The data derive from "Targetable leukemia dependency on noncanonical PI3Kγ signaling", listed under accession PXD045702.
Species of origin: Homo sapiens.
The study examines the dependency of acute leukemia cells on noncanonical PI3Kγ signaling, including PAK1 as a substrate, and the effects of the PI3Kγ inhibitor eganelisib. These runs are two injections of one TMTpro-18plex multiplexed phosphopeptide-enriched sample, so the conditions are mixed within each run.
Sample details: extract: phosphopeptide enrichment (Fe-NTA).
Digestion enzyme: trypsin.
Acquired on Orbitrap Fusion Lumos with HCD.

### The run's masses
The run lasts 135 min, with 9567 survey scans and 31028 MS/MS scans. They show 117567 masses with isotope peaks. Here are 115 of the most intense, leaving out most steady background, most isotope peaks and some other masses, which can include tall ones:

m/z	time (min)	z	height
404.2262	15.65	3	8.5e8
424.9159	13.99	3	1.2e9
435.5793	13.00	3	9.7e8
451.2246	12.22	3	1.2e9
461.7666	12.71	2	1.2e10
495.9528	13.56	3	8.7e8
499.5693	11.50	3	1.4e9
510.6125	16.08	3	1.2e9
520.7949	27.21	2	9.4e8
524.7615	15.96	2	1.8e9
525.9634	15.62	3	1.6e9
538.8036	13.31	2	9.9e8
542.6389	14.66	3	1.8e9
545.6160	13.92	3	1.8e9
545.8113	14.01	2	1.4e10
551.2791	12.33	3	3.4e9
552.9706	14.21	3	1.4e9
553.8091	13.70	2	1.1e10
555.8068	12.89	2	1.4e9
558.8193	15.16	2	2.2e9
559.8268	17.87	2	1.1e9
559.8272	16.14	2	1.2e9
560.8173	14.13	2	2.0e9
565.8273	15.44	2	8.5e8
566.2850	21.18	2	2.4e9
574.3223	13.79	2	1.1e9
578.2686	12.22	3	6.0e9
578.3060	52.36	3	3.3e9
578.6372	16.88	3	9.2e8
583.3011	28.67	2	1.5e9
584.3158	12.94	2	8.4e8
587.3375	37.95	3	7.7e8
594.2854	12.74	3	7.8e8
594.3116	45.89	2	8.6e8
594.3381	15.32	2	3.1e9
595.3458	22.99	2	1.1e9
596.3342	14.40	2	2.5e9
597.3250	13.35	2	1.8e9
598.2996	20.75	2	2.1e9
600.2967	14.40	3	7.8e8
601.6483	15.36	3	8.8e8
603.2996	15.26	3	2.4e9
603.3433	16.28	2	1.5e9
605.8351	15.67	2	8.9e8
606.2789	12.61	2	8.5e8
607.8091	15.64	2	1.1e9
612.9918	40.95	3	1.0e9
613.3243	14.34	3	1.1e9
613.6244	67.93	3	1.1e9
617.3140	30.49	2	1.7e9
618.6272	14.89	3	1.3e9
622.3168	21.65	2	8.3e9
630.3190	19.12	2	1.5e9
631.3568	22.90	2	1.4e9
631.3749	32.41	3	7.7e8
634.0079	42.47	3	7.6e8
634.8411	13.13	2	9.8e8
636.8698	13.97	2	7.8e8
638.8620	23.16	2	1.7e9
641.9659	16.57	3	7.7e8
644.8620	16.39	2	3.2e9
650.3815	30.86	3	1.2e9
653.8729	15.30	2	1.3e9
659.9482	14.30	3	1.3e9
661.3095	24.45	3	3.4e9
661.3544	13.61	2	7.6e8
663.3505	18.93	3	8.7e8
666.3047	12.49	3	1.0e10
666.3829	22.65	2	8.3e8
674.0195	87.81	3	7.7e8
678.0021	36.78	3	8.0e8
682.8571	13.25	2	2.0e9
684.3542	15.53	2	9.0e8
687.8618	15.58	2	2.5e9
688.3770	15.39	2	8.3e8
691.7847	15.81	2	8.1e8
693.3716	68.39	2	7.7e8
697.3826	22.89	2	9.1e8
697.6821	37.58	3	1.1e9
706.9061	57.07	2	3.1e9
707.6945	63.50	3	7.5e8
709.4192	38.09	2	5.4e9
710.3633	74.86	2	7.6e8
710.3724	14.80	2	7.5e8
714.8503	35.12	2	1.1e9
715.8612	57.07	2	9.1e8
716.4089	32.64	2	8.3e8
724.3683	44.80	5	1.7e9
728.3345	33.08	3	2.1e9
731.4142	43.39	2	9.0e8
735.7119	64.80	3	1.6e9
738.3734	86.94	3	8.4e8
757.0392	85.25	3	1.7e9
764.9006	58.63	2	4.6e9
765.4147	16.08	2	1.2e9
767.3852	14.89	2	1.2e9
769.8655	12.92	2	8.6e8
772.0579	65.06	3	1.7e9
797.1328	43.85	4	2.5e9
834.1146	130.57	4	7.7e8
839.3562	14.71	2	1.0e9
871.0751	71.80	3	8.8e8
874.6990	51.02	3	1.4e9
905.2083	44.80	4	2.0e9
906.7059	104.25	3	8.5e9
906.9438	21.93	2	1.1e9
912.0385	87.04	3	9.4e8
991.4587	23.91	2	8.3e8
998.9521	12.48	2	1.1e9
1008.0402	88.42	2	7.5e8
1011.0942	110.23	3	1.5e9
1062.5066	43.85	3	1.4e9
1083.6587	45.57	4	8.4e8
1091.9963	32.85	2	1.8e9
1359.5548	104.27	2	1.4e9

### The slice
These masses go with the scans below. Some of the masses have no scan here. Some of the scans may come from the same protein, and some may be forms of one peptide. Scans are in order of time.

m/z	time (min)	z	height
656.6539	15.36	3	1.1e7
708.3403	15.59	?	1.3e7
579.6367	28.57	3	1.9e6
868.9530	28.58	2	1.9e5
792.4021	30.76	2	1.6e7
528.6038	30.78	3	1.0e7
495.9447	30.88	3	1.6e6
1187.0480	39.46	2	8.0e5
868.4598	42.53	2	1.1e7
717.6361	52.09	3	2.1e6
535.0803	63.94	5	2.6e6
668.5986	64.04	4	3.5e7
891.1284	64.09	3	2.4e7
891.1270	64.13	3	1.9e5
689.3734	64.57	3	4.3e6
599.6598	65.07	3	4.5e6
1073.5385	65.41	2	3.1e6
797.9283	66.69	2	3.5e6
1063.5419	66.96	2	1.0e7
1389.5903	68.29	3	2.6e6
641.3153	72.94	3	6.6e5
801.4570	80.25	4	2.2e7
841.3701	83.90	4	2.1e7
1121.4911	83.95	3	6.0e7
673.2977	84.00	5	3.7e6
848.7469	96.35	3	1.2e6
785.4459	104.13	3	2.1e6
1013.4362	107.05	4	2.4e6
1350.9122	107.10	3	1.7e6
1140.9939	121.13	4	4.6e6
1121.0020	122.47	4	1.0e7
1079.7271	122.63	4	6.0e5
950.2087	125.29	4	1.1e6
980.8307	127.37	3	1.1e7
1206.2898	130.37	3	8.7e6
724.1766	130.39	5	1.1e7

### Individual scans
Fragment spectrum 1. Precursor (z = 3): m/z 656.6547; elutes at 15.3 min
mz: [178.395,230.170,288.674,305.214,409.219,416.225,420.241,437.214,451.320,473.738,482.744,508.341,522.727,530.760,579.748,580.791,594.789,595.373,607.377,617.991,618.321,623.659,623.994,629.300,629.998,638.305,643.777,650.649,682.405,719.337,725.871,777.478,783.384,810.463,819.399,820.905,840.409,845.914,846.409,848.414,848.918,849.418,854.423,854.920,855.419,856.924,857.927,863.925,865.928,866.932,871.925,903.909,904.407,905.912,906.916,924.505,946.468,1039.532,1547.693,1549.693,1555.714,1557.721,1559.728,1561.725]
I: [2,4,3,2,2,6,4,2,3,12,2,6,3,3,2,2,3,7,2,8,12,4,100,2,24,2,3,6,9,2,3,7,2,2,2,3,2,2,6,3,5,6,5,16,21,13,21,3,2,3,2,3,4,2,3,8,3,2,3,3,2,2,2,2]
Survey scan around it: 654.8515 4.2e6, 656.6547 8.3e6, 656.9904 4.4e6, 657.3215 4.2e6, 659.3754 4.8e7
Match: [+304.2071]-DRWS[+79.9663]DNQSSGK[+304.2071], probability 99%
Peak assignments: 288.674 b2++ | 305.214 whole tag | 416.225 b4-H3PO4++ | 420.241 b1 | 451.320 y1 | 473.738 b5-H3PO4++ | 508.341 y2 | 522.727 b5++ | 530.760 b6-H3PO4++ | 579.748 b6++ | 594.789 b7-H3PO4++ | 595.373 y3 | 623.994 precursor-H3PO4+++ | 638.305 b8-H3PO4++ | 643.777 b7++ | 650.649 precursor-H2O+++ | 682.405 y4 | 725.871 y10-H3PO4++ | 810.463 y5 | 924.505 y6 | 946.468 b5-H3PO4 | 1039.532 y7

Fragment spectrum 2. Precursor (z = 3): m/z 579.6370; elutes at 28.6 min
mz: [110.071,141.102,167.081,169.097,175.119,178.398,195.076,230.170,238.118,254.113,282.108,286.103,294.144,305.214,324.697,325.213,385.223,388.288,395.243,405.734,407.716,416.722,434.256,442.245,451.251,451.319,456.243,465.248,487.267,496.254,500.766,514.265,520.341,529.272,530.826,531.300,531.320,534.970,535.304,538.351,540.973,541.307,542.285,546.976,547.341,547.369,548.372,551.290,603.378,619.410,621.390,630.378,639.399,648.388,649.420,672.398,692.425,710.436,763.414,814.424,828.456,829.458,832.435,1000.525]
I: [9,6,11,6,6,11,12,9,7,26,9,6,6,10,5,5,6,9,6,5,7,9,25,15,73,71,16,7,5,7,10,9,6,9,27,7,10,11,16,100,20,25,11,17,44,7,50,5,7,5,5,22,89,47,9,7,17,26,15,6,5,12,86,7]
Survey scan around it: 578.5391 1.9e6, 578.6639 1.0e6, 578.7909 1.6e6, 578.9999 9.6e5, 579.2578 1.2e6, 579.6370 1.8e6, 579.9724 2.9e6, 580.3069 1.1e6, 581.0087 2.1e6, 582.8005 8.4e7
Match: [+304.2071]-ELTDS[+79.9663]PATSK[+304.2071], probability 99%
Peak assignments: 141.102 internal PA-CO | 169.097 internal PA | 305.214 whole tag | 395.243 y5-H2O++ | 434.256 b1 | 451.319 y1 | 520.341 y2-H2O | 538.351 y2 | 546.976 precursor-H3PO4+++ | 547.341 b2 | 621.390 y3-H2O | 630.378 b3-H2O | 639.399 y3 | 648.388 b3 | 692.425 y4-H2O | 710.436 y4 | 763.414 b4 | 832.435 b5-H3PO4 | 1000.525 b7-H3PO4

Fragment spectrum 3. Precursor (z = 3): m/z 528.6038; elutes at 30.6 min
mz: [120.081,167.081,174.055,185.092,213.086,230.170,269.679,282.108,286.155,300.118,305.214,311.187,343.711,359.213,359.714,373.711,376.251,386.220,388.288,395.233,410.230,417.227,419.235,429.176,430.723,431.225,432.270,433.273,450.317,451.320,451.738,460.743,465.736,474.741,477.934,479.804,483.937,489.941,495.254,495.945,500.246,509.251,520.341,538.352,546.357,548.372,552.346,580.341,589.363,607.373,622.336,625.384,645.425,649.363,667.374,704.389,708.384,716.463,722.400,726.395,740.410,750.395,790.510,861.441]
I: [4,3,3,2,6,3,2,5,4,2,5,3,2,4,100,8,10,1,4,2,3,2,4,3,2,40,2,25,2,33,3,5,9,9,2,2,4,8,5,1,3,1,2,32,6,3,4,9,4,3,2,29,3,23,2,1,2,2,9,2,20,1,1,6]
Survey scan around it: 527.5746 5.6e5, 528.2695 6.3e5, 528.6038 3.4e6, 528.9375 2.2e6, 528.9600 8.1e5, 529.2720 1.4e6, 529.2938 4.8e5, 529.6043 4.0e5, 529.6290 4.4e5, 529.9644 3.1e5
Match: [+304.2071]-AGFS[+79.9663]PDSSK[+304.2071], probability 99%
Peak assignments: 120.081 imm(F) | 185.092 internal PD-CO | 213.086 internal PD | 269.679 y2++ | 282.108 internal PDS-H2O | 300.118 internal PDS | 305.214 whole tag | 376.251 b1 | 410.230 y5-H2O++ | 419.235 y5++ | 433.273 b2 | 451.320 y1 | 495.945 precursor-H3PO4+++ | 520.341 y2-H2O | 538.352 y2 | 552.346 a3 | 580.341 b3 | 607.373 y3-H2O | 625.384 y3 | 649.363 b4-H3PO4 | 722.400 y4-H2O | 740.410 y4 | 861.441 b6-H3PO4

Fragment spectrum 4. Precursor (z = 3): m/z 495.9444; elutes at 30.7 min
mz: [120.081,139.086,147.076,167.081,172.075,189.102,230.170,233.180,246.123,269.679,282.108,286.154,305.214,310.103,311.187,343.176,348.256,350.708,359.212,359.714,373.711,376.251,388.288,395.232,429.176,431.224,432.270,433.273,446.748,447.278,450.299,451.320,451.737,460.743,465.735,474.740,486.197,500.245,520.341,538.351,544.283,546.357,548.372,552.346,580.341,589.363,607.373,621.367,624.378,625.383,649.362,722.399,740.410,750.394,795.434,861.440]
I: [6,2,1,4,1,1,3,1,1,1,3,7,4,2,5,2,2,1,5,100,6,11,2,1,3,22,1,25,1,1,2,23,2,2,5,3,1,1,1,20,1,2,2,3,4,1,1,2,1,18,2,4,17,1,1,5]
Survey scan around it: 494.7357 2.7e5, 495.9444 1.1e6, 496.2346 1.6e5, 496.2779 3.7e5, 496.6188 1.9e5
Relative to scan 3, this peptide measures about 97.98 Da lighter. Recurring here: that scan's b1, b2, b3, y1, y2, y2++, y3 and y4.
Match: [+304.2071]-AGFS[-18.0106]PDSSK[+304.2071], probability 85%
Peak assignments: 120.081 imm(F) | 139.086 internal S[-18.0106]P-CO | 167.081 internal S[-18.0106]P | 269.679 y2++ | 282.108 internal S[-18.0106]PD | 305.214 whole tag | 348.256 a1 | 376.251 b1 | 429.176 internal FS[-18.0106]PD | 433.273 b2 | 451.320 y1 | 520.341 y2-H2O | 538.351 y2 | 552.346 a3 | 580.341 b3 | 607.373 y3-H2O | 621.367 a4 | 625.383 y3 | 649.362 b4 | 722.399 y4-H2O | 740.410 y4 | 861.440 b6

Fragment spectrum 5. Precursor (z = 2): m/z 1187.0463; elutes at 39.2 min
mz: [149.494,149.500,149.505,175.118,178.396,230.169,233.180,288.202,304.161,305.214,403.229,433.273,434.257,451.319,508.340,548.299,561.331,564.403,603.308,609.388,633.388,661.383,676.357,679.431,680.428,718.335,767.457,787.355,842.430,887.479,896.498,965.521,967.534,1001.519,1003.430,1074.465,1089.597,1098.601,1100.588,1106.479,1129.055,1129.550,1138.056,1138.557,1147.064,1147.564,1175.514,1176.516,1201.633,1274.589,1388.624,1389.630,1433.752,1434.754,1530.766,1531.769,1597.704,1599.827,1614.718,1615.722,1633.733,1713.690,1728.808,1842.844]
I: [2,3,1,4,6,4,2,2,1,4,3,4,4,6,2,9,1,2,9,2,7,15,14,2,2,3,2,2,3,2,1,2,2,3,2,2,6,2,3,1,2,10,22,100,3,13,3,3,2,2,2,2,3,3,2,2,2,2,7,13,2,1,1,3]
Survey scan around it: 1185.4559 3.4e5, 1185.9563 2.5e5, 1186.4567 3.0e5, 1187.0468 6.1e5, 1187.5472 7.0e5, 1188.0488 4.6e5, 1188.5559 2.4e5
Match: [+304.2071]-ENLPENVTASES[+79.9663]DAEVER, probability 80%; [+304.2071]-ENLPENVTAS[+79.9663]ESDAEVER, probability 15%
Peak assignments for the first candidate: 175.118 y1 | 304.161 y2 | 305.214 whole tag | 403.229 y3 | 434.257 b1 | 548.299 b2 | 603.308 y5 | 633.388 a3 | 661.383 b3 | 718.335 y6 | 787.355 y7-H3PO4 | 887.479 b5 | 1001.519 b6 | 1003.430 y9-H3PO4 | 1074.465 y10-H3PO4 | 1100.588 b7 | 1138.056 precursor-H3PO4++ | 1175.514 y11-H3PO4 | 1176.516 y11-H3PO4 isotope | 1201.633 b8 | 1274.589 y12-H3PO4 | 1388.624 y13-H3PO4 | 1389.630 y13-H3PO4 isotope | 1614.718 y15-H3PO4 | 1615.722 y15-H3PO4 isotope

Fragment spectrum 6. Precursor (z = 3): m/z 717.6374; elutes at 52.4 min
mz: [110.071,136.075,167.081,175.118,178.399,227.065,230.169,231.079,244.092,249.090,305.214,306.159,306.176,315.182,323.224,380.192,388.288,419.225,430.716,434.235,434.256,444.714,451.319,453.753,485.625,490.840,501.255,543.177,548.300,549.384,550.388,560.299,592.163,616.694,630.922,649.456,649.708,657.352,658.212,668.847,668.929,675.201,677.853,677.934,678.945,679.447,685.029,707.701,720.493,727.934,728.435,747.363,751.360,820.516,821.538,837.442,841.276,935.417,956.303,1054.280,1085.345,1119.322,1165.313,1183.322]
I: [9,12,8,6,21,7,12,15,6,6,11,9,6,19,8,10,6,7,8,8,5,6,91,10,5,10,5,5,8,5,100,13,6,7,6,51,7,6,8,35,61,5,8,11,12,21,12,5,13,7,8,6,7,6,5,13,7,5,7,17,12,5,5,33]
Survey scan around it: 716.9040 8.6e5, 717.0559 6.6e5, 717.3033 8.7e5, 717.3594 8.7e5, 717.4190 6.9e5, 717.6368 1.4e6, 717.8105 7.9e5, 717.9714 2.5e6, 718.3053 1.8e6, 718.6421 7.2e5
Match: unidentified

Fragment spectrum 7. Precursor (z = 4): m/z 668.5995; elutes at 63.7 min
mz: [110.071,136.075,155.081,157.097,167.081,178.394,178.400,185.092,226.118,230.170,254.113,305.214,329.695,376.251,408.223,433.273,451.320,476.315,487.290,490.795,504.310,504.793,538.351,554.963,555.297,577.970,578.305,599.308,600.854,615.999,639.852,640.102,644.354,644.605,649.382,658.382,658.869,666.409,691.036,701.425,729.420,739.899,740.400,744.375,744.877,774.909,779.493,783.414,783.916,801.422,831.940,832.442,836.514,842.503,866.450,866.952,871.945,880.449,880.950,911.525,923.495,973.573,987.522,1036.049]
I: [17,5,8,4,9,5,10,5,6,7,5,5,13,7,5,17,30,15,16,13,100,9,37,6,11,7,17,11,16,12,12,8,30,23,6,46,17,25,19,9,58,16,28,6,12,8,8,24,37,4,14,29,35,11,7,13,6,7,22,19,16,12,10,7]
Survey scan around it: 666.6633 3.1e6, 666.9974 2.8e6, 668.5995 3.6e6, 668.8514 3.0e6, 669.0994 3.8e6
Match: [+304.2071]-AGAPGALS[+79.9663]PSYDGGLHGLQSK[+304.2071], probability 99%
Peak assignments: 110.071 imm(H) | 136.075 imm(Y) | 155.081 internal PG | 157.097 internal PS-CO | 167.081 internal PS-H2O | 185.092 internal PS | 226.118 internal GAP | 305.214 whole tag | 376.251 b1 | 433.273 b2 | 451.320 y1 | 476.315 a3 | 487.290 y6++ | 504.310 b3 | 538.351 y2 | 554.963 y13+++ | 555.297 y13+++ isotope | 600.854 y9++ | 649.382 y3-NH3 | 658.382 b5 | 666.409 y3 | 701.425 a6 | 729.420 b6 | 739.899 y11++ | 740.400 y11++ isotope | 779.493 y4 | 783.414 y12++ | 783.916 y12++ isotope | 831.940 y13++ | 836.514 y5 | 842.503 b7 | 866.450 y14-H3PO4++ | 866.952 y14-H3PO4++ isotope | 911.525 b8-H3PO4 | 973.573 y6

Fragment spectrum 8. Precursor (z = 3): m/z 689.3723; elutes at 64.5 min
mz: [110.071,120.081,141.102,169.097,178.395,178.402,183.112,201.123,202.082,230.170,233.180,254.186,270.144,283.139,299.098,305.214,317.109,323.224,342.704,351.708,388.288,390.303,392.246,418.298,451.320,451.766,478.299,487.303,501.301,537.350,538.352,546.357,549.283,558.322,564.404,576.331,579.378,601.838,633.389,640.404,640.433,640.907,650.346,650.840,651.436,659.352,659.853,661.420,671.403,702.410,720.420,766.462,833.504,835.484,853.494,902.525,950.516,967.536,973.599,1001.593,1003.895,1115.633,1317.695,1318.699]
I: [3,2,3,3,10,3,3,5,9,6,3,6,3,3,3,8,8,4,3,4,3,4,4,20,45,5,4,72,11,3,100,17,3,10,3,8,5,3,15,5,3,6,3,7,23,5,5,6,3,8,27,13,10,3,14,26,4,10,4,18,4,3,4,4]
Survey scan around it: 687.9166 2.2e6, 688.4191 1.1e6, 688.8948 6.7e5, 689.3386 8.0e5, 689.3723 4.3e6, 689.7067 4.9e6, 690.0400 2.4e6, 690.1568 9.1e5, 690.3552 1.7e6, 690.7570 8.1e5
Match: [+304.2071]-IQSSLS[+79.9663]VNSDISK[+304.2071], probability 99%
Peak assignments: 183.112 internal SL-H2O | 201.123 internal SL | 202.082 internal NS | 299.098 internal NSD-H2O | 305.214 whole tag | 317.109 internal NSD | 390.303 a1 | 418.298 b1 | 451.320 y1 | 538.352 y2 | 546.357 b2 | 633.389 b3 | 651.436 y3 | 702.410 b4-H2O | 720.420 b4 | 766.462 y4 | 833.504 b5 | 835.484 y5-H2O | 853.494 y5 | 902.525 b6-H3PO4 | 950.516 y6-NH3 | 967.536 y6 | 1001.593 b7-H3PO4 | 1115.633 b8-H3PO4 | 1317.695 b10-H3PO4 | 1318.699 b10-H3PO4 isotope

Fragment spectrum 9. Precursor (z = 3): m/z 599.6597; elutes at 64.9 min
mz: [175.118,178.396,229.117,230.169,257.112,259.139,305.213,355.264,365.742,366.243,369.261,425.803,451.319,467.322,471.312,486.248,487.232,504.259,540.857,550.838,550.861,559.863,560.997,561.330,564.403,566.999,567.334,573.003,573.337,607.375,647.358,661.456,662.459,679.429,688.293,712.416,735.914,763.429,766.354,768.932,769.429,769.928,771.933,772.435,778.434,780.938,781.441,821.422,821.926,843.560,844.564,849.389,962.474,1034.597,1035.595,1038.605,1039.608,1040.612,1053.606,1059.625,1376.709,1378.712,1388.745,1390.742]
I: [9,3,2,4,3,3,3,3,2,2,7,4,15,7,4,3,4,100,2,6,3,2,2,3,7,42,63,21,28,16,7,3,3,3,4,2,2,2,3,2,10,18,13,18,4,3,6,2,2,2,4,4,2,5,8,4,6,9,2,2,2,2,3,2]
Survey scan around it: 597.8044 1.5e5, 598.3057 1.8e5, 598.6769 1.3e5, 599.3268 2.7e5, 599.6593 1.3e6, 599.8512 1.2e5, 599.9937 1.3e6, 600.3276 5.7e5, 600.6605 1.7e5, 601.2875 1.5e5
Match: [+304.2071]-K[+304.2071]LT[+79.9663]FDPMTR, probability 99%
Peak assignments: 175.118 y1 | 259.139 y2-NH3 | 305.213 whole tag | 369.261 b1++ | 425.803 b2++ | 467.322 b3-H3PO4++ | 486.248 y4-H2O | 487.232 y4-NH3 | 504.259 y4 | 540.857 b4-H3PO4++ | 566.999 precursor-H3PO4+++ | 567.334 precursor-H3PO4+++ isotope | 647.358 b5++ | 712.416 b7-H3PO4++ | 766.354 y6 | 849.389 y7-H3PO4 | 962.474 y8-H3PO4

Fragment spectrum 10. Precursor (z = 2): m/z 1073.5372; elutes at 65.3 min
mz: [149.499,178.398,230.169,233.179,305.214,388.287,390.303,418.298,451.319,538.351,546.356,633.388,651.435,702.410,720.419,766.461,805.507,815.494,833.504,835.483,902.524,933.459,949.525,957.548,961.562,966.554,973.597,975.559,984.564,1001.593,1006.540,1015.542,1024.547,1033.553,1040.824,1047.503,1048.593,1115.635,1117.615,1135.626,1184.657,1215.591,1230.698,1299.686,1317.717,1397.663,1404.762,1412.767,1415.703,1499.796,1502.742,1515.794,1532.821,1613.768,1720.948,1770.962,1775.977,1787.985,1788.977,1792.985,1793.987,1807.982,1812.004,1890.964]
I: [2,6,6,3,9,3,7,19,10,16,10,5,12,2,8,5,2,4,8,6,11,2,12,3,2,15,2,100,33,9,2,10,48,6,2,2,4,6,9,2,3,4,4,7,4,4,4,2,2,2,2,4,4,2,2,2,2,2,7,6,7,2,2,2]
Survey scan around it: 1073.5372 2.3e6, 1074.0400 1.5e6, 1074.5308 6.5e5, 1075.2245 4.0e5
Relative to scan 8, the neutral mass is about 79.96 Da heavier. The peaks in common include that scan's b2, b3, b4, b5, y1, y2, y3 and y4. Shifted by that mass: scan 8's y5 to 933.459, y6 to 1047.503.
Match: [+304.2071]-IQSSLS[+79.9663]VNS[+79.9663]DISK[+304.2071], probability 99%
Peak assignments: 305.214 whole tag | 390.303 a1 | 418.298 b1 | 451.319 y1 | 538.351 y2 | 546.356 b2 | 633.388 b3 | 651.435 y3 | 702.410 b4-H2O | 720.419 b4 | 766.461 y4 | 805.507 a5 | 815.494 b5-H2O | 833.504 b5 | 835.483 y5-H3PO4 | 902.524 b6-H3PO4 | 933.459 y5 | 949.525 y6-H3PO4 | 1001.593 b7-H3PO4 | 1024.547 precursor-H3PO4++ | 1047.503 y6 | 1048.593 y7-H3PO4 | 1115.635 b8-H3PO4 | 1215.591 y8-H3PO4 | 1397.663 b10-H3PO4 | 1415.703 y10-H3PO4 | 1502.742 y11-H3PO4

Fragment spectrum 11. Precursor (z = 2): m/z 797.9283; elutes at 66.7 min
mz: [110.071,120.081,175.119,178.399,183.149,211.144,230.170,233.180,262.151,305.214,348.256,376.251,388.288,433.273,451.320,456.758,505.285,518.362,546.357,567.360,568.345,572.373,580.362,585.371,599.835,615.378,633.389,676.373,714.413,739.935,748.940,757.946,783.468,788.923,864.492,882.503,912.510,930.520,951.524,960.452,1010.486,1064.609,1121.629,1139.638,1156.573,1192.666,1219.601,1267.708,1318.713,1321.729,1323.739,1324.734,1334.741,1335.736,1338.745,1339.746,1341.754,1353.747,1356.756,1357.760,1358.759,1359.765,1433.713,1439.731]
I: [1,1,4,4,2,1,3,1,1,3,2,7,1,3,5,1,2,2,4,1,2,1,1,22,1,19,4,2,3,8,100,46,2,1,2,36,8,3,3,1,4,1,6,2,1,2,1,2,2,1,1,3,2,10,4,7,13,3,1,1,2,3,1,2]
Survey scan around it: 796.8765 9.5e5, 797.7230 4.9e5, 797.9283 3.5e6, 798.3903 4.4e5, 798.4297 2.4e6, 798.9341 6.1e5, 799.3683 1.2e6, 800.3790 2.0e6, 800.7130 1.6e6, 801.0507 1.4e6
Match: [+304.2071]-AGLS[+79.9663]PAEPLLSR, probability 99%
Peak assignments: 175.119 y1 | 183.149 internal PL-CO | 211.144 internal PL | 262.151 y2 | 305.214 whole tag | 348.256 a1 | 376.251 b1 | 433.273 b2 | 518.362 a3 | 546.357 b3 | 567.360 y5-H2O | 568.345 y5-NH3 | 585.371 y5 | 615.378 b4-H3PO4 | 714.413 y6 | 748.940 precursor-H3PO4++ | 783.468 b6-H3PO4 | 788.923 precursor-H2O++ | 864.492 y8-H2O | 882.503 y8 | 912.510 b7-H3PO4 | 951.524 y9-H3PO4 | 1010.486 b7 | 1064.609 y10-H3PO4 | 1121.629 y11-H3PO4 | 1219.601 y11

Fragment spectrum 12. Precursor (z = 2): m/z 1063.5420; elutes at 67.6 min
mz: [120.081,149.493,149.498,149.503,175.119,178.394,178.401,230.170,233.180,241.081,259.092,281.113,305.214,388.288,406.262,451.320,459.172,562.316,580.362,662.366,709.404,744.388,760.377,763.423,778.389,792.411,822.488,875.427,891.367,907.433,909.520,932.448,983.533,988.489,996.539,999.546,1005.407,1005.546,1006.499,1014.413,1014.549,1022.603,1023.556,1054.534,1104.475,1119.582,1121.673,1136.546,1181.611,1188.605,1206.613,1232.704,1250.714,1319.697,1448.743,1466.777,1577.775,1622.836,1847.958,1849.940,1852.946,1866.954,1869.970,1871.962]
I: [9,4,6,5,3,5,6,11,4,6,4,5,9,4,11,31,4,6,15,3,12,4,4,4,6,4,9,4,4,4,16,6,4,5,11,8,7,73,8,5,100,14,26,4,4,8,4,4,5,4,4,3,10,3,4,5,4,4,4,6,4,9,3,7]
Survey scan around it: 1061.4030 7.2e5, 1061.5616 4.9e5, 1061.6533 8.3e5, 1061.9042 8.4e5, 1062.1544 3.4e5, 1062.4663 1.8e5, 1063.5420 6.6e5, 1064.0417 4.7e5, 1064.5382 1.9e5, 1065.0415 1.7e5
Match: [+304.2071]-TSS[+79.9663]TDEVLSLEEK[+304.2071], probability 70%; [+304.2071]-TS[+79.9663]STDEVLSLEEK[+304.2071], probability 25%
Peak assignments for the first candidate: 241.081 internal EE-H2O | 259.092 internal EE | 305.214 whole tag | 406.262 b1 | 451.320 y1 | 562.316 b3-H3PO4 | 580.362 y2 | 709.404 y3 | 778.389 b5-H3PO4 | 822.488 y4 | 907.433 b6-H3PO4 | 909.520 y5 | 1005.407 b6 | 1006.499 b7-H3PO4 | 1014.549 precursor-H3PO4++ | 1022.603 y6 | 1054.534 precursor-H2O++ | 1104.475 b7 | 1119.582 b8-H3PO4 | 1121.673 y7 | 1206.613 b9-H3PO4 | 1232.704 y8-H2O | 1250.714 y8 | 1319.697 b10-H3PO4 | 1448.743 b11-H3PO4 | 1466.777 y10 | 1577.775 b12-H3PO4 | 1622.836 y12-H3PO4

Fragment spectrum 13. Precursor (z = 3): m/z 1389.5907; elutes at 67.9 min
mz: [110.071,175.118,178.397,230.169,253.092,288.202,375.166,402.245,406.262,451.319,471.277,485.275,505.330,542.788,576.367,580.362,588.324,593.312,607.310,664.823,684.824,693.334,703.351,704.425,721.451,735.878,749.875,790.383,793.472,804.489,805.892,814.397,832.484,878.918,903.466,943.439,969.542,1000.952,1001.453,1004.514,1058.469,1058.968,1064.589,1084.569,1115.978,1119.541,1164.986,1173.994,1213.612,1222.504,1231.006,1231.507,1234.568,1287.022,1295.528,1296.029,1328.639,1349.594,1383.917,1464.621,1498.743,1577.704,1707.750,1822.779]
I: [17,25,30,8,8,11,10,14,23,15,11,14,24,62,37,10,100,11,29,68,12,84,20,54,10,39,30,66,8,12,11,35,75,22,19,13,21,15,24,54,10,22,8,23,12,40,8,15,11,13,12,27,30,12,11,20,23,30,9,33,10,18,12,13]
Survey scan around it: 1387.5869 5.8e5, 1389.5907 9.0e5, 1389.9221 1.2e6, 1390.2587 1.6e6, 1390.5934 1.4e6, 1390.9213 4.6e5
Match: [+304.2071]-TVAQQHDEDGIEEEDDDDDEIDDDDTISDWNLR, probability 99%
Peak assignments: 110.071 imm(H) | 175.118 y1 | 253.092 internal HD | 288.202 y2 | 402.245 y3 | 406.262 b1 | 485.275 b6++ | 505.330 b2 | 542.788 b7++ | 576.367 b3 | 588.324 y4 | 607.310 b8++ | 664.823 b9++ | 684.824 b10-NH3++ | 693.334 b10++ | 703.351 y5 | 704.425 b4 | 749.875 b11++ | 790.383 y6 | 804.489 a5 | 814.397 b12++ | 832.484 b5 | 878.918 b13++ | 903.466 y7 | 943.439 b14++ | 969.542 b6 | 1000.952 b15++ | 1001.453 b15++ isotope | 1004.514 y8 | 1058.469 b16++ | 1058.968 b16++ isotope | 1084.569 b7 | 1115.978 b17++ | 1119.541 y9 | 1164.986 b18-NH3++ | 1213.612 b8 | 1231.006 b19++ | 1231.507 b19++ isotope | 1234.568 y10 | 1287.022 b20-NH3++ | 1295.528 b20++ | 1296.029 b20++ isotope | 1328.639 b9 | 1349.594 y11 | 1383.917 precursor-NH3+++ | 1464.621 y12 | 1498.743 b11 | 1577.704 y13

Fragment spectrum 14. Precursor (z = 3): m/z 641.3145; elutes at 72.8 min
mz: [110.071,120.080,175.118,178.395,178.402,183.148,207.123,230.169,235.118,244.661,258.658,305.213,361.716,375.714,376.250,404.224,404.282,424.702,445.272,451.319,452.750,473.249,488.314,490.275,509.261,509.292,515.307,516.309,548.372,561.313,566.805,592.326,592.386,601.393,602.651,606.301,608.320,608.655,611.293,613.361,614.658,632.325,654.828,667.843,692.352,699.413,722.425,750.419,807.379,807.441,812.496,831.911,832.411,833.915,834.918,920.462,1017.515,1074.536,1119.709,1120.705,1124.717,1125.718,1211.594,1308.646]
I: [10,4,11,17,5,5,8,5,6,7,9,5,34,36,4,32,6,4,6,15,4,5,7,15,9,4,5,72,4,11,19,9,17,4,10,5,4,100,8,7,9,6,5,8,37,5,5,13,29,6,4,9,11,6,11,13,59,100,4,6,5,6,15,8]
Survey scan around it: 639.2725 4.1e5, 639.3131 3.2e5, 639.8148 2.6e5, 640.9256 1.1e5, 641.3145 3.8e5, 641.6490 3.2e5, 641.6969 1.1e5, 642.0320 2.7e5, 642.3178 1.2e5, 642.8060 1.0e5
Match: [+304.2071]-AS[+79.9663]APHGPLDMAPFAR, probability 99%
Peak assignments: 110.071 imm(H) | 120.080 imm(F) | 175.118 y1 | 207.123 internal PH-CO | 235.118 internal PH | 305.213 whole tag | 375.714 b5-H3PO4++ | 376.250 b1 | 404.224 b6-H3PO4++ | 424.702 b5++ | 445.272 b2-H3PO4 | 452.750 b7-H3PO4++ | 473.249 y4-NH3 | 490.275 y4 | 509.261 y9++ | 509.292 b8-H3PO4++ | 516.309 b3-H3PO4 | 561.313 y5 | 566.805 b9-H3PO4++ | 606.301 y11++ | 608.655 precursor-H3PO4+++ | 613.361 b4-H3PO4 | 632.325 b10-H3PO4++ | 654.828 y12++ | 667.843 b11-H3PO4++ | 692.352 y6 | 750.419 b5-H3PO4 | 807.379 y7 | 807.441 b6-H3PO4 | 920.462 y8 | 1017.515 y9 | 1074.536 y10 | 1211.594 y11 | 1308.646 y12

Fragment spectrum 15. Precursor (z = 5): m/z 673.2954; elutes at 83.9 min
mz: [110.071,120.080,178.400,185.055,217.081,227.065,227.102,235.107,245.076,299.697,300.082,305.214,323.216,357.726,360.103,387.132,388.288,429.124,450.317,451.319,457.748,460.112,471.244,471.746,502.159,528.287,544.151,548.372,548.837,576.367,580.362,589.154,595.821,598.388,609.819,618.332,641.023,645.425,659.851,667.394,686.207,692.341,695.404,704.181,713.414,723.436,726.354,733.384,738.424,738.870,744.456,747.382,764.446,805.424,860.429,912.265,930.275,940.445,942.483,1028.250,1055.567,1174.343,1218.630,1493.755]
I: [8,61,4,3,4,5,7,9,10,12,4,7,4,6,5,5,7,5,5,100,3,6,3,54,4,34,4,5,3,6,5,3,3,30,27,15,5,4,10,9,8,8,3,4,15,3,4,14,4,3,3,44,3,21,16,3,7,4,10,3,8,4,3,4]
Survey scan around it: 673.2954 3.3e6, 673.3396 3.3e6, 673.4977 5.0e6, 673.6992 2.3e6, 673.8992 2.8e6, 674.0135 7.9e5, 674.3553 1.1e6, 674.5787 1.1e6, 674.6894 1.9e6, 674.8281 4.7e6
Match: [+304.2071]-EEEIHIYQFPEC[+57.0215]DS[+79.9663]DEDEDFK[+304.2071], probability 99%
Peak assignments: 110.071 imm(H) | 120.080 imm(F) | 217.081 internal DE-CO | 227.065 internal DE-H2O | 227.102 internal PE | 245.076 internal DE | 299.697 y2++ | 305.214 whole tag | 360.103 internal DED | 387.132 internal PEC[+57.0215] | 451.319 y1 | 471.746 b5++ | 502.159 internal PEC[+57.0215]D | 528.287 b6++ | 598.388 y2 | 609.819 b7++ | 692.341 b3 | 695.404 y3-H2O | 713.414 y3 | 738.870 b9-NH3++ | 747.382 b9++ | 805.424 b4 | 860.429 b11++ | 940.445 b12++ | 942.483 b5 | 1055.567 b6 | 1218.630 b7 | 1493.755 b9

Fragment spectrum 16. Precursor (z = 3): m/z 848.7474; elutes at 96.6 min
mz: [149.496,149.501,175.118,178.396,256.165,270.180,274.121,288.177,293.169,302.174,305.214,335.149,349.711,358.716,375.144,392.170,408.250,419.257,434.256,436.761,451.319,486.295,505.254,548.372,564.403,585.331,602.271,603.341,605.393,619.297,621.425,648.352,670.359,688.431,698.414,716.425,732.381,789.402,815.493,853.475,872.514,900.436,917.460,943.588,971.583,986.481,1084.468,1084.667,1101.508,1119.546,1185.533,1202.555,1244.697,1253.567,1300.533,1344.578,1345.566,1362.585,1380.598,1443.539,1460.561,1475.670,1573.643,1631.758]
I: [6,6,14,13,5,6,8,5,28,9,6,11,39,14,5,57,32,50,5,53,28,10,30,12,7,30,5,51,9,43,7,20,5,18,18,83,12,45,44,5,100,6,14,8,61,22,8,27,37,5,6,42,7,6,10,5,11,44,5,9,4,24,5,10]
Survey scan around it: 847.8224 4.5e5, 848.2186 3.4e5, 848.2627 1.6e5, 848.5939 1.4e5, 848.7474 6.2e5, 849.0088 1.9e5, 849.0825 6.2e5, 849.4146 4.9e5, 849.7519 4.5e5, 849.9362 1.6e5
Match: [+304.2071]-NPSIVGVLC[+57.0215]TDS[+79.9663]QGLNLGC[+57.0215]R, probability 99%
Peak assignments: 175.118 y1 | 256.165 internal VGV | 270.180 internal IVG | 274.121 internal LC[+57.0215] | 305.214 whole tag | 335.149 y2 | 375.144 y3-NH3 | 392.170 y3 | 419.257 b1 | 505.254 y4 | 585.331 b3-H2O | 602.271 y5-NH3 | 603.341 b3 | 619.297 y5 | 688.431 a4 | 698.414 b4-H2O | 716.425 b4 | 732.381 y6 | 789.402 y7 | 815.493 b5 | 872.514 b6 | 900.436 y8-NH3 | 917.460 y8 | 943.588 a7 | 971.583 b7 | 986.481 y9-H3PO4 | 1084.468 y9 | 1084.667 b8 | 1101.508 y10-H3PO4 | 1202.555 y11-H3PO4 | 1244.697 b9 | 1300.533 y11 | 1362.585 y12-H3PO4 | 1443.539 y12-NH3 | 1460.561 y12 | 1475.670 y13-H3PO4 | 1573.643 y13 | 1631.758 y15-H3PO4

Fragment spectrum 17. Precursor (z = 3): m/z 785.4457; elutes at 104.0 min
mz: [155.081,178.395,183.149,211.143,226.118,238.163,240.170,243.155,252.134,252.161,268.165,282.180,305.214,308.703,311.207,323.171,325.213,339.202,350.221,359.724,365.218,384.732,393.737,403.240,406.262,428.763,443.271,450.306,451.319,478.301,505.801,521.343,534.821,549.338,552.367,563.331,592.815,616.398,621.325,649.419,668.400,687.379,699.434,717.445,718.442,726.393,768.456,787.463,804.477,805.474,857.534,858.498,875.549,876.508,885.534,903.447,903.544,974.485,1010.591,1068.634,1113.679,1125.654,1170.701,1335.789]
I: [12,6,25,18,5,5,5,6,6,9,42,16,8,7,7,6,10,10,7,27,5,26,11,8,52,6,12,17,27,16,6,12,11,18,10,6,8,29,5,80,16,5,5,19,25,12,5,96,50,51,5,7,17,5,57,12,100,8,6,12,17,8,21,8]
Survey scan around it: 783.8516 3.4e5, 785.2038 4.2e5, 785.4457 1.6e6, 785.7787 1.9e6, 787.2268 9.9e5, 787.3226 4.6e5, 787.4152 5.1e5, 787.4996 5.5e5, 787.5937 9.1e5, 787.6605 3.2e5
Match: [+304.2071]-TPITSVPLGPLASS[+79.9663]PTK[+304.2071], probability 99%
Peak assignments: 155.081 internal GP | 183.149 internal PI-CO | 211.143 internal PI | 268.165 internal PLG | 282.180 internal PLA | 305.214 whole tag | 325.213 y3++ | 339.202 internal GPLA | 359.724 y4-H3PO4++ | 365.218 internal PLGP | 403.240 y5-H3PO4++ | 406.262 b1 | 451.319 y1 | 478.301 internal PLGPL | 549.338 internal PLGPLA | 552.367 y2 | 592.815 y8++ | 616.398 b3 | 621.325 y9++ | 649.419 y3 | 699.434 b4-H2O | 717.445 b4 | 718.442 y4-H3PO4 | 726.393 y11++ | 804.477 b5 | 805.474 y5-H3PO4 | 875.549 a6 | 876.508 y6-H3PO4 | 885.534 b6-H2O | 903.447 y5 | 903.544 b6 | 974.485 y6 | 1113.679 b8 | 1170.701 b9

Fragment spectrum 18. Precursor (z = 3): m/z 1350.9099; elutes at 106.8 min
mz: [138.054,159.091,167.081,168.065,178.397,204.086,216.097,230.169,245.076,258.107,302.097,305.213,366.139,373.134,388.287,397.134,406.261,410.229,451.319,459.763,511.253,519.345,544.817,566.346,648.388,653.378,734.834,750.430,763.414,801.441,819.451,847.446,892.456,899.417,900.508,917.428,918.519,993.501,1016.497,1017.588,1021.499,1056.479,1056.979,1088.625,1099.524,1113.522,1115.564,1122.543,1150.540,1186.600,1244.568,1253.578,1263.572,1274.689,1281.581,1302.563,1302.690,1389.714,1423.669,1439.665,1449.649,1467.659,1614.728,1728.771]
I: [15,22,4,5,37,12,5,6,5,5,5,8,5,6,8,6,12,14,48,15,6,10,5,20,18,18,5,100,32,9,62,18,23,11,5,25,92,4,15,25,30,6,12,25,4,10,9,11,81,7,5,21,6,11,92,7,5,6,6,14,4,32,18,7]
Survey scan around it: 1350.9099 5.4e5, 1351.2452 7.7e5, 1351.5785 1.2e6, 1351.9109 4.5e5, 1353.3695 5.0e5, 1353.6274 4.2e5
Match: [+304.2071]-TLEDEEEMWFNTDEDDMEDGEAVVS[+79.9663]PSDK[+304.2071], probability 99%
Peak assignments: 159.091 imm(W) | 216.097 internal NT | 245.076 internal ED | 258.107 internal GEA | 302.097 internal EDG | 305.213 whole tag | 366.139 internal VVS[+79.9663] | 373.134 internal DGEA | 406.261 b1 | 410.229 y5-H3PO4++ | 451.319 y1 | 459.763 y6-H3PO4++ | 519.345 b2 | 544.817 y8-H3PO4++ | 566.346 y2 | 648.388 b3 | 653.378 y3 | 750.430 y4 | 763.414 b4 | 819.451 y5-H3PO4 | 892.456 b5 | 899.417 y5-H2O | 917.428 y5 | 918.519 y6-H3PO4 | 993.501 a6 | 1016.497 y6 | 1017.588 y7-H3PO4 | 1021.499 b6 | 1088.625 y8-H3PO4 | 1115.564 y7 | 1122.543 a7 | 1150.540 b7 | 1186.600 y8 | 1253.578 a8 | 1263.572 b8-H2O | 1274.689 y10-H3PO4 | 1281.581 b8 | 1389.714 y11-H3PO4 | 1439.665 a9 | 1449.649 b9-H2O | 1467.659 b9 | 1614.728 b10 | 1728.771 b11

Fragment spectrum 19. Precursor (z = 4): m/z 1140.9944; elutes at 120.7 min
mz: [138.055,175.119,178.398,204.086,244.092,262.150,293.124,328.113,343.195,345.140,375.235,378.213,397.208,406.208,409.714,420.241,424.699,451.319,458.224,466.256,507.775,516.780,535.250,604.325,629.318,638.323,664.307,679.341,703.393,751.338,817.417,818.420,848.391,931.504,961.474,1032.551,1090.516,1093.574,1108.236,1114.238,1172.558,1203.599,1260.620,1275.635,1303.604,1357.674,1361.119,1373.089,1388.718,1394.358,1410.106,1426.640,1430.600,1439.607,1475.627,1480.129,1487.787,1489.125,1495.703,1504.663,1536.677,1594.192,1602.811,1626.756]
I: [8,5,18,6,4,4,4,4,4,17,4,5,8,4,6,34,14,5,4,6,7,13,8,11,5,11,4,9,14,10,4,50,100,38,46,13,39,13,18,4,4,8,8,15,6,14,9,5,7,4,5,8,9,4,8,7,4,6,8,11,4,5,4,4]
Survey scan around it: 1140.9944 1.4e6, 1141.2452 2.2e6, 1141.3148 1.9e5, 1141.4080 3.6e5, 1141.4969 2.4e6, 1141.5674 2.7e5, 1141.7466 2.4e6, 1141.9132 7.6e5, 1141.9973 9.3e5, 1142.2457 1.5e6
Match: [+304.2071]-DPSVDITQDLVDES[+79.9663]EEERFDDMSS[+79.9663]PGLELPSC[+57.0215]ELSR, probability 90%; [+304.2071]-DPSVDITQDLVDES[+79.9663]EEERFDDMS[+79.9663]SPGLELPSC[+57.0215]ELSR, probability 10%
Peak assignments for the first candidate: 175.119 y1 | 244.092 internal QD | 262.150 y2 | 343.195 internal ITQ | 345.140 internal TQD | 375.235 y3 | 397.208 internal PGLE | 420.241 b1 | 424.699 y7++ | 458.224 internal DITQ | 604.325 b3 | 664.307 y5 | 679.341 y12++ | 703.393 b4 | 751.338 y6 | 818.420 b5 | 848.391 y7 | 931.504 b6 | 961.474 y8 | 1032.551 b7 | 1090.516 y9 | 1172.558 b18-H3PO4++ | 1203.599 y10 | 1260.620 y11 | 1275.635 b9 | 1303.604 b20-H3PO4++ | 1357.674 y12 | 1361.119 b21-H3PO4++ | 1388.718 b10 | 1410.106 b21++ | 1426.640 b22-H3PO4++ | 1475.627 b22++ | 1487.787 b11 | 1602.811 b12

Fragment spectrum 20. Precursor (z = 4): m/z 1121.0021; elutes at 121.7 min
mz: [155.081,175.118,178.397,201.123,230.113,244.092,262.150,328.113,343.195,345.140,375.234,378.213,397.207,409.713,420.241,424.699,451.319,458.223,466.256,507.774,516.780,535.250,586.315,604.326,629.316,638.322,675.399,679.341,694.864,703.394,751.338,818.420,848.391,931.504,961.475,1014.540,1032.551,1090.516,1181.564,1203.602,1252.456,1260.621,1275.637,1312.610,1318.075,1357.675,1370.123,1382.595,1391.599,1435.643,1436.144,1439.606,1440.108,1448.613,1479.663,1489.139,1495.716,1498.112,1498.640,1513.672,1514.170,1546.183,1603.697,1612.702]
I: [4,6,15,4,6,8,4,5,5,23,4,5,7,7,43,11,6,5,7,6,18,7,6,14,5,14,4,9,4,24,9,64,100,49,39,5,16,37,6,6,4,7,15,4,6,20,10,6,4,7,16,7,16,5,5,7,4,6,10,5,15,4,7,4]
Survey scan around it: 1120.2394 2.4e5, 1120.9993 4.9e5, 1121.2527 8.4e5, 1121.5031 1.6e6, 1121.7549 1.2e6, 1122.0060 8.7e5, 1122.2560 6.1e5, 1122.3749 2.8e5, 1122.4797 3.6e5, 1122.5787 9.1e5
Compared with scan 19, the neutral mass is about 79.97 Da lighter. The peaks in common include that scan's y7, y7++, y8, y9, y10, y11, y12 and y12++. Shifted by that mass, divided by the ion's charge: scan 19's b21++ to 1370.123, b22++ to 1435.643.
Match: [+304.2071]-DPSVDITQDLVDESEEERFDDMSS[+79.9663]PGLELPSC[+57.0215]ELSR, probability 85%; [+304.2071]-DPSVDITQDLVDESEEERFDDMS[+79.9663]SPGLELPSC[+57.0215]ELSR, probability 15%
Peak assignments for the first candidate: 155.081 internal PG | 175.118 y1 | 201.123 internal LS | 230.113 internal TQ | 244.092 internal QD | 262.150 y2 | 343.195 internal ITQ | 345.140 internal TQD | 375.234 y3 | 397.207 internal PGLE | 420.241 b1 | 424.699 y7++ | 458.223 internal DITQ | 586.315 b3-H2O | 604.326 b3 | 675.399 a4 | 679.341 y12++ | 703.394 b4 | 751.338 y6 | 818.420 b5 | 848.391 y7 | 931.504 b6 | 961.475 y8 | 1014.540 b7-H2O | 1032.551 b7 | 1090.516 y9 | 1181.564 b18++ | 1203.602 y10 | 1260.621 y11 | 1275.637 b9 | 1312.610 b20++ | 1357.675 y12 | 1370.123 b21++ | 1435.643 b22++ | 1436.144 b22++ isotope | 1448.613 y25-H3PO4++ | 1513.672 b24-H3PO4++ | 1514.170 b24-H3PO4++ isotope

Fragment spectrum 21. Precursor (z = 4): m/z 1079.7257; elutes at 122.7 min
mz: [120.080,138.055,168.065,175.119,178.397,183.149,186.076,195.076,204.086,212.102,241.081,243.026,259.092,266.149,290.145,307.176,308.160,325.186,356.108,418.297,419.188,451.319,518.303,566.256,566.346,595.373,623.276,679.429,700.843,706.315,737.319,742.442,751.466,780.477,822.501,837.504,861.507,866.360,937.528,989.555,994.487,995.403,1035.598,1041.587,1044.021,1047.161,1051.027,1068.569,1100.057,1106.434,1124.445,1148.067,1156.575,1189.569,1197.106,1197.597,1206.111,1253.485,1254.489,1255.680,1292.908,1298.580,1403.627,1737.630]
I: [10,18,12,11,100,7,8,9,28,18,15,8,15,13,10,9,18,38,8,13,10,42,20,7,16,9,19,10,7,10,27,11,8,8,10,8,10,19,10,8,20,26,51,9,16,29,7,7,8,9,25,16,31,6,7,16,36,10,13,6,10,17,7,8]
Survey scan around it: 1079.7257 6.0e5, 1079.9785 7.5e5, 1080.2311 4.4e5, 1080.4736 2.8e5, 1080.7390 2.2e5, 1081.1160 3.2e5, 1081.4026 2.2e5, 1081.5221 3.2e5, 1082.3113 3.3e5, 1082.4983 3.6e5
Match: unassigned

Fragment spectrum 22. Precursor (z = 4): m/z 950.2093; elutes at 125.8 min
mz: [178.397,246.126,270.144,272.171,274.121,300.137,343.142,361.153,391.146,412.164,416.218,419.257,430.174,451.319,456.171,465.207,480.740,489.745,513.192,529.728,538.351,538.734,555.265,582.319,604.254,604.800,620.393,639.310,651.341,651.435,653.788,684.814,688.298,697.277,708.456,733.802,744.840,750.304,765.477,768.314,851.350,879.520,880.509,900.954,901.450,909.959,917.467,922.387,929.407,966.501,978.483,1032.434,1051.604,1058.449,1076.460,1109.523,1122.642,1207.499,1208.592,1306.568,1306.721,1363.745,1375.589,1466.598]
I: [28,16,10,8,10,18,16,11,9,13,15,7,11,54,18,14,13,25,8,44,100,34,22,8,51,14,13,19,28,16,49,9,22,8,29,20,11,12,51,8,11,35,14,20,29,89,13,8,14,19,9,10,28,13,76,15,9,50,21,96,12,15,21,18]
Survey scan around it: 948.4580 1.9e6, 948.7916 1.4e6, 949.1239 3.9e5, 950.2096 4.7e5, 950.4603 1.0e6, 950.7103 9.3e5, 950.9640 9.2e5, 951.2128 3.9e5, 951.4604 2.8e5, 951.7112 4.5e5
Match: [+304.2071]-NYS[+79.9663]PTEMVC[+57.0215]ISSLLPDGGEGPSATANGGLSK[+304.2071], probability 99%
Peak assignments: 246.126 internal C[+57.0215]I-CO | 274.121 internal C[+57.0215]I | 343.142 internal C[+57.0215]IS-H2O | 361.153 internal C[+57.0215]IS | 391.146 internal MVC[+57.0215] | 419.257 b1 | 451.319 y1 | 456.171 internal PDGGE | 513.192 internal PDGGEG | 538.351 y2 | 582.319 b2 | 651.341 b3-H3PO4 | 651.435 y3 | 708.456 y4 | 765.477 y5 | 879.520 y6 | 900.954 y17-H2O++ | 901.450 y17-NH3++ | 909.959 y17++ | 929.407 b5-H2O | 966.501 y18++ | 978.483 b6-H3PO4 | 1051.604 y8 | 1058.449 b6-H2O | 1076.460 b6 | 1109.523 b7-H3PO4 | 1122.642 y9 | 1207.499 b7 | 1208.592 b8-H3PO4 | 1306.568 b8 | 1306.721 y11 | 1363.745 y12 | 1466.598 b9

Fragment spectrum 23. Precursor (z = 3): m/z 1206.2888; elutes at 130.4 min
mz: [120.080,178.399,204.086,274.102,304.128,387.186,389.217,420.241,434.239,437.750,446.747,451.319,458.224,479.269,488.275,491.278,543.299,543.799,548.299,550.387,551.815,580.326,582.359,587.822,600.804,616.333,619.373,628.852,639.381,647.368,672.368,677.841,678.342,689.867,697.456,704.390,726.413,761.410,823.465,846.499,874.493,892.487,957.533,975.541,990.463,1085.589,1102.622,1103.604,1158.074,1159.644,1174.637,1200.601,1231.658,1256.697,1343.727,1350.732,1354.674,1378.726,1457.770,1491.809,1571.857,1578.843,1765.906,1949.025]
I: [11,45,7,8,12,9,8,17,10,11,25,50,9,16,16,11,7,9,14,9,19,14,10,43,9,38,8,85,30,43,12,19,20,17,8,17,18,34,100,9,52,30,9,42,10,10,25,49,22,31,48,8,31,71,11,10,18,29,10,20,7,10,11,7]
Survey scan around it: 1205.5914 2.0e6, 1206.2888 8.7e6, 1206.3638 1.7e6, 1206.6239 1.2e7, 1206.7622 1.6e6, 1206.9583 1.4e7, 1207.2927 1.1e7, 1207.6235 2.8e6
Match: [+304.2071]-DAGVGGLTQAGFLSGELALNSPGPLS[+79.9663]PSGMK[+304.2071], probability 99%
Peak assignments: 120.080 imm(F) | 274.102 internal SGE | 387.186 internal LSGE | 389.217 internal AGFL | 420.241 b1 | 446.747 y6-H3PO4++ | 451.319 y1 | 491.278 b2 | 548.299 b3 | 551.815 y8-H3PO4++ | 580.326 y9-H3PO4++ | 582.359 y2 | 600.804 y8++ | 619.373 a4 | 628.852 y10-H3PO4++ | 639.381 y3 | 647.368 b4 | 672.368 y11-H3PO4++ | 677.841 y10++ | 678.342 y10++ isotope | 704.390 b5 | 726.413 y4 | 761.410 b6 | 823.465 y5 | 846.499 a7 | 874.493 b7 | 892.487 y6-H3PO4 | 957.533 b8-H2O | 975.541 b8 | 990.463 y6 | 1085.589 b9-H2O | 1102.622 y8-H3PO4 | 1103.604 b9 | 1159.644 y9-H3PO4 | 1174.637 b10 | 1200.601 y8 | 1231.658 b11 | 1256.697 y10-H3PO4 | 1343.727 y11-H3PO4 | 1350.732 a12 | 1354.674 y10 | 1378.726 b12 | 1457.770 y12-H3PO4 | 1491.809 b13 | 1578.843 b14 | 1949.025 b18

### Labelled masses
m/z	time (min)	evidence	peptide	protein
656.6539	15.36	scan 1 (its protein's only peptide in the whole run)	[+304.2071]-DRWS[+79.9663]DNQSSGK[+304.2071]	DROSHA (rests on one peptide)
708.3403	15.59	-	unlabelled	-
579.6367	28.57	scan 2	[+304.2071]-ELTDS[+79.9663]PATSK[+304.2071]	ZFHX3
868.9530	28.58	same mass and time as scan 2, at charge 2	[+304.2071]-ELTDS[+79.9663]PATSK[+304.2071]	ZFHX3
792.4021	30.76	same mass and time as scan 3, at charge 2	[+304.2071]-AGFS[+79.9663]PDSSK[+304.2071]	MED26
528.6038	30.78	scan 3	[+304.2071]-AGFS[+79.9663]PDSSK[+304.2071]	MED26
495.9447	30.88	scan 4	[+304.2071]-AGFS[-18.0106]PDSSK[+304.2071]	MED26
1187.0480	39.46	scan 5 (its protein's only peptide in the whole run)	[+304.2071]-ENLPENVTASES[+79.9663]DAEVER (site uncertain)	NLRP2 (rests on one peptide)
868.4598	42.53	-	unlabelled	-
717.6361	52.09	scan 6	unlabelled	-
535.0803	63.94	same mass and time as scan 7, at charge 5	[+304.2071]-AGAPGALS[+79.9663]PSYDGGLHGLQSK[+304.2071]	TCF3 (or a close relative)
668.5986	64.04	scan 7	[+304.2071]-AGAPGALS[+79.9663]PSYDGGLHGLQSK[+304.2071]	TCF3 (or a close relative)
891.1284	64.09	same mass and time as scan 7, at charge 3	[+304.2071]-AGAPGALS[+79.9663]PSYDGGLHGLQSK[+304.2071]	TCF3 (or a close relative)
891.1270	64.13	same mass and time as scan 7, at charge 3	[+304.2071]-AGAPGALS[+79.9663]PSYDGGLHGLQSK[+304.2071]	TCF3 (or a close relative)
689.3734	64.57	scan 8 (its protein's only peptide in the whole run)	[+304.2071]-IQSSLS[+79.9663]VNSDISK[+304.2071]	MDFIC (rests on one peptide)
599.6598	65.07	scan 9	[+304.2071]-K[+304.2071]LT[+79.9663]FDPMTR	MED26
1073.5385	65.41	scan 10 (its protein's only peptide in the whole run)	[+304.2071]-IQSSLS[+79.9663]VNS[+79.9663]DISK[+304.2071]	MDFIC (rests on one peptide)
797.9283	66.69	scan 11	[+304.2071]-AGLS[+79.9663]PAEPLLSR	MED26
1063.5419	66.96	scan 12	[+304.2071]-TSS[+79.9663]TDEVLSLEEK[+304.2071] (site uncertain)	TCF3
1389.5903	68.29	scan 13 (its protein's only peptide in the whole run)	[+304.2071]-TVAQQHDEDGIEEEDDDDDEIDDDDTISDWNLR	TNPO1 (rests on one peptide)
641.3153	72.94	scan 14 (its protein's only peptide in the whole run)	[+304.2071]-AS[+79.9663]APHGPLDMAPFAR	PHETA1 (rests on one peptide)
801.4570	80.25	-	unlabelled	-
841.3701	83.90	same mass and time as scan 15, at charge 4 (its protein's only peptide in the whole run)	[+304.2071]-EEEIHIYQFPEC[+57.0215]DS[+79.9663]DEDEDFK[+304.2071]	SEPTIN1 (rests on one peptide)
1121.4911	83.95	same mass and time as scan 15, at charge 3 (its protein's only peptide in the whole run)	[+304.2071]-EEEIHIYQFPEC[+57.0215]DS[+79.9663]DEDEDFK[+304.2071]	SEPTIN1 (rests on one peptide)
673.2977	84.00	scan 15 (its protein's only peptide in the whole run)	[+304.2071]-EEEIHIYQFPEC[+57.0215]DS[+79.9663]DEDEDFK[+304.2071]	SEPTIN1 (rests on one peptide)
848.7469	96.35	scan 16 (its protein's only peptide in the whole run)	[+304.2071]-NPSIVGVLC[+57.0215]TDS[+79.9663]QGLNLGC[+57.0215]R	LAMTOR5 (rests on one peptide)
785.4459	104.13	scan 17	[+304.2071]-TPITSVPLGPLASS[+79.9663]PTK[+304.2071]	ZFHX3
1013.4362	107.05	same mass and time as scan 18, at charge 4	[+304.2071]-TLEDEEEMWFNTDEDDMEDGEAVVS[+79.9663]PSDK[+304.2071]	PPP4R3A
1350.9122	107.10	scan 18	[+304.2071]-TLEDEEEMWFNTDEDDMEDGEAVVS[+79.9663]PSDK[+304.2071]	PPP4R3A
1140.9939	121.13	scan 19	[+304.2071]-DPSVDITQDLVDES[+79.9663]EEERFDDMSS[+79.9663]PGLELPSC[+57.0215]ELSR (site uncertain)	PPP4R3A
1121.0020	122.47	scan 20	[+304.2071]-DPSVDITQDLVDESEEERFDDMSS[+79.9663]PGLELPSC[+57.0215]ELSR (site uncertain)	PPP4R3A
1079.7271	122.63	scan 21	unlabelled	-
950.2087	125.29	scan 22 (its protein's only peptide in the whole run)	[+304.2071]-NYS[+79.9663]PTEMVC[+57.0215]ISSLLPDGGEGPSATANGGLSK[+304.2071]	SELPLG (rests on one peptide)
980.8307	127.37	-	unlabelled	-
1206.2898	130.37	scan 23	[+304.2071]-DAGVGGLTQAGFLSGELALNSPGPLS[+79.9663]PSGMK[+304.2071]	TCF3 (or a close relative)
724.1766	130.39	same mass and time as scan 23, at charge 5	[+304.2071]-DAGVGGLTQAGFLSGELALNSPGPLS[+79.9663]PSGMK[+304.2071]	TCF3 (or a close relative)

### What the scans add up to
- Scans 2 and 17: 2 peptides of Zinc finger homeobox protein 3 (ZFHX3, Q15911). These scans cover residues 413-429 and 1185-1194 of its 3703 residues.
- Scans 3, 4, 9 and 11: 3 peptides of Mediator of RNA polymerase II transcription subunit 26 (MED26, O95402). These scans cover residues 358-378 and 424-432 of its 600 residues.
- Scans 7, 12 and 23: 3 peptides of Isoform E47 of Transcription factor E2-alpha (TCF3, P15923-2). These scans cover residues 114-144, 372-392 and 528-540 of its 651 residues. 2 of the peptides could also come from a close relative.
- Scans 18, 19 and 20: 2 peptides of Serine/threonine-protein phosphatase 4 regulatory subunit 3A (PPP4R3A, Q6IN85). These scans cover residues 104-139 and 674-702 of its 833 residues.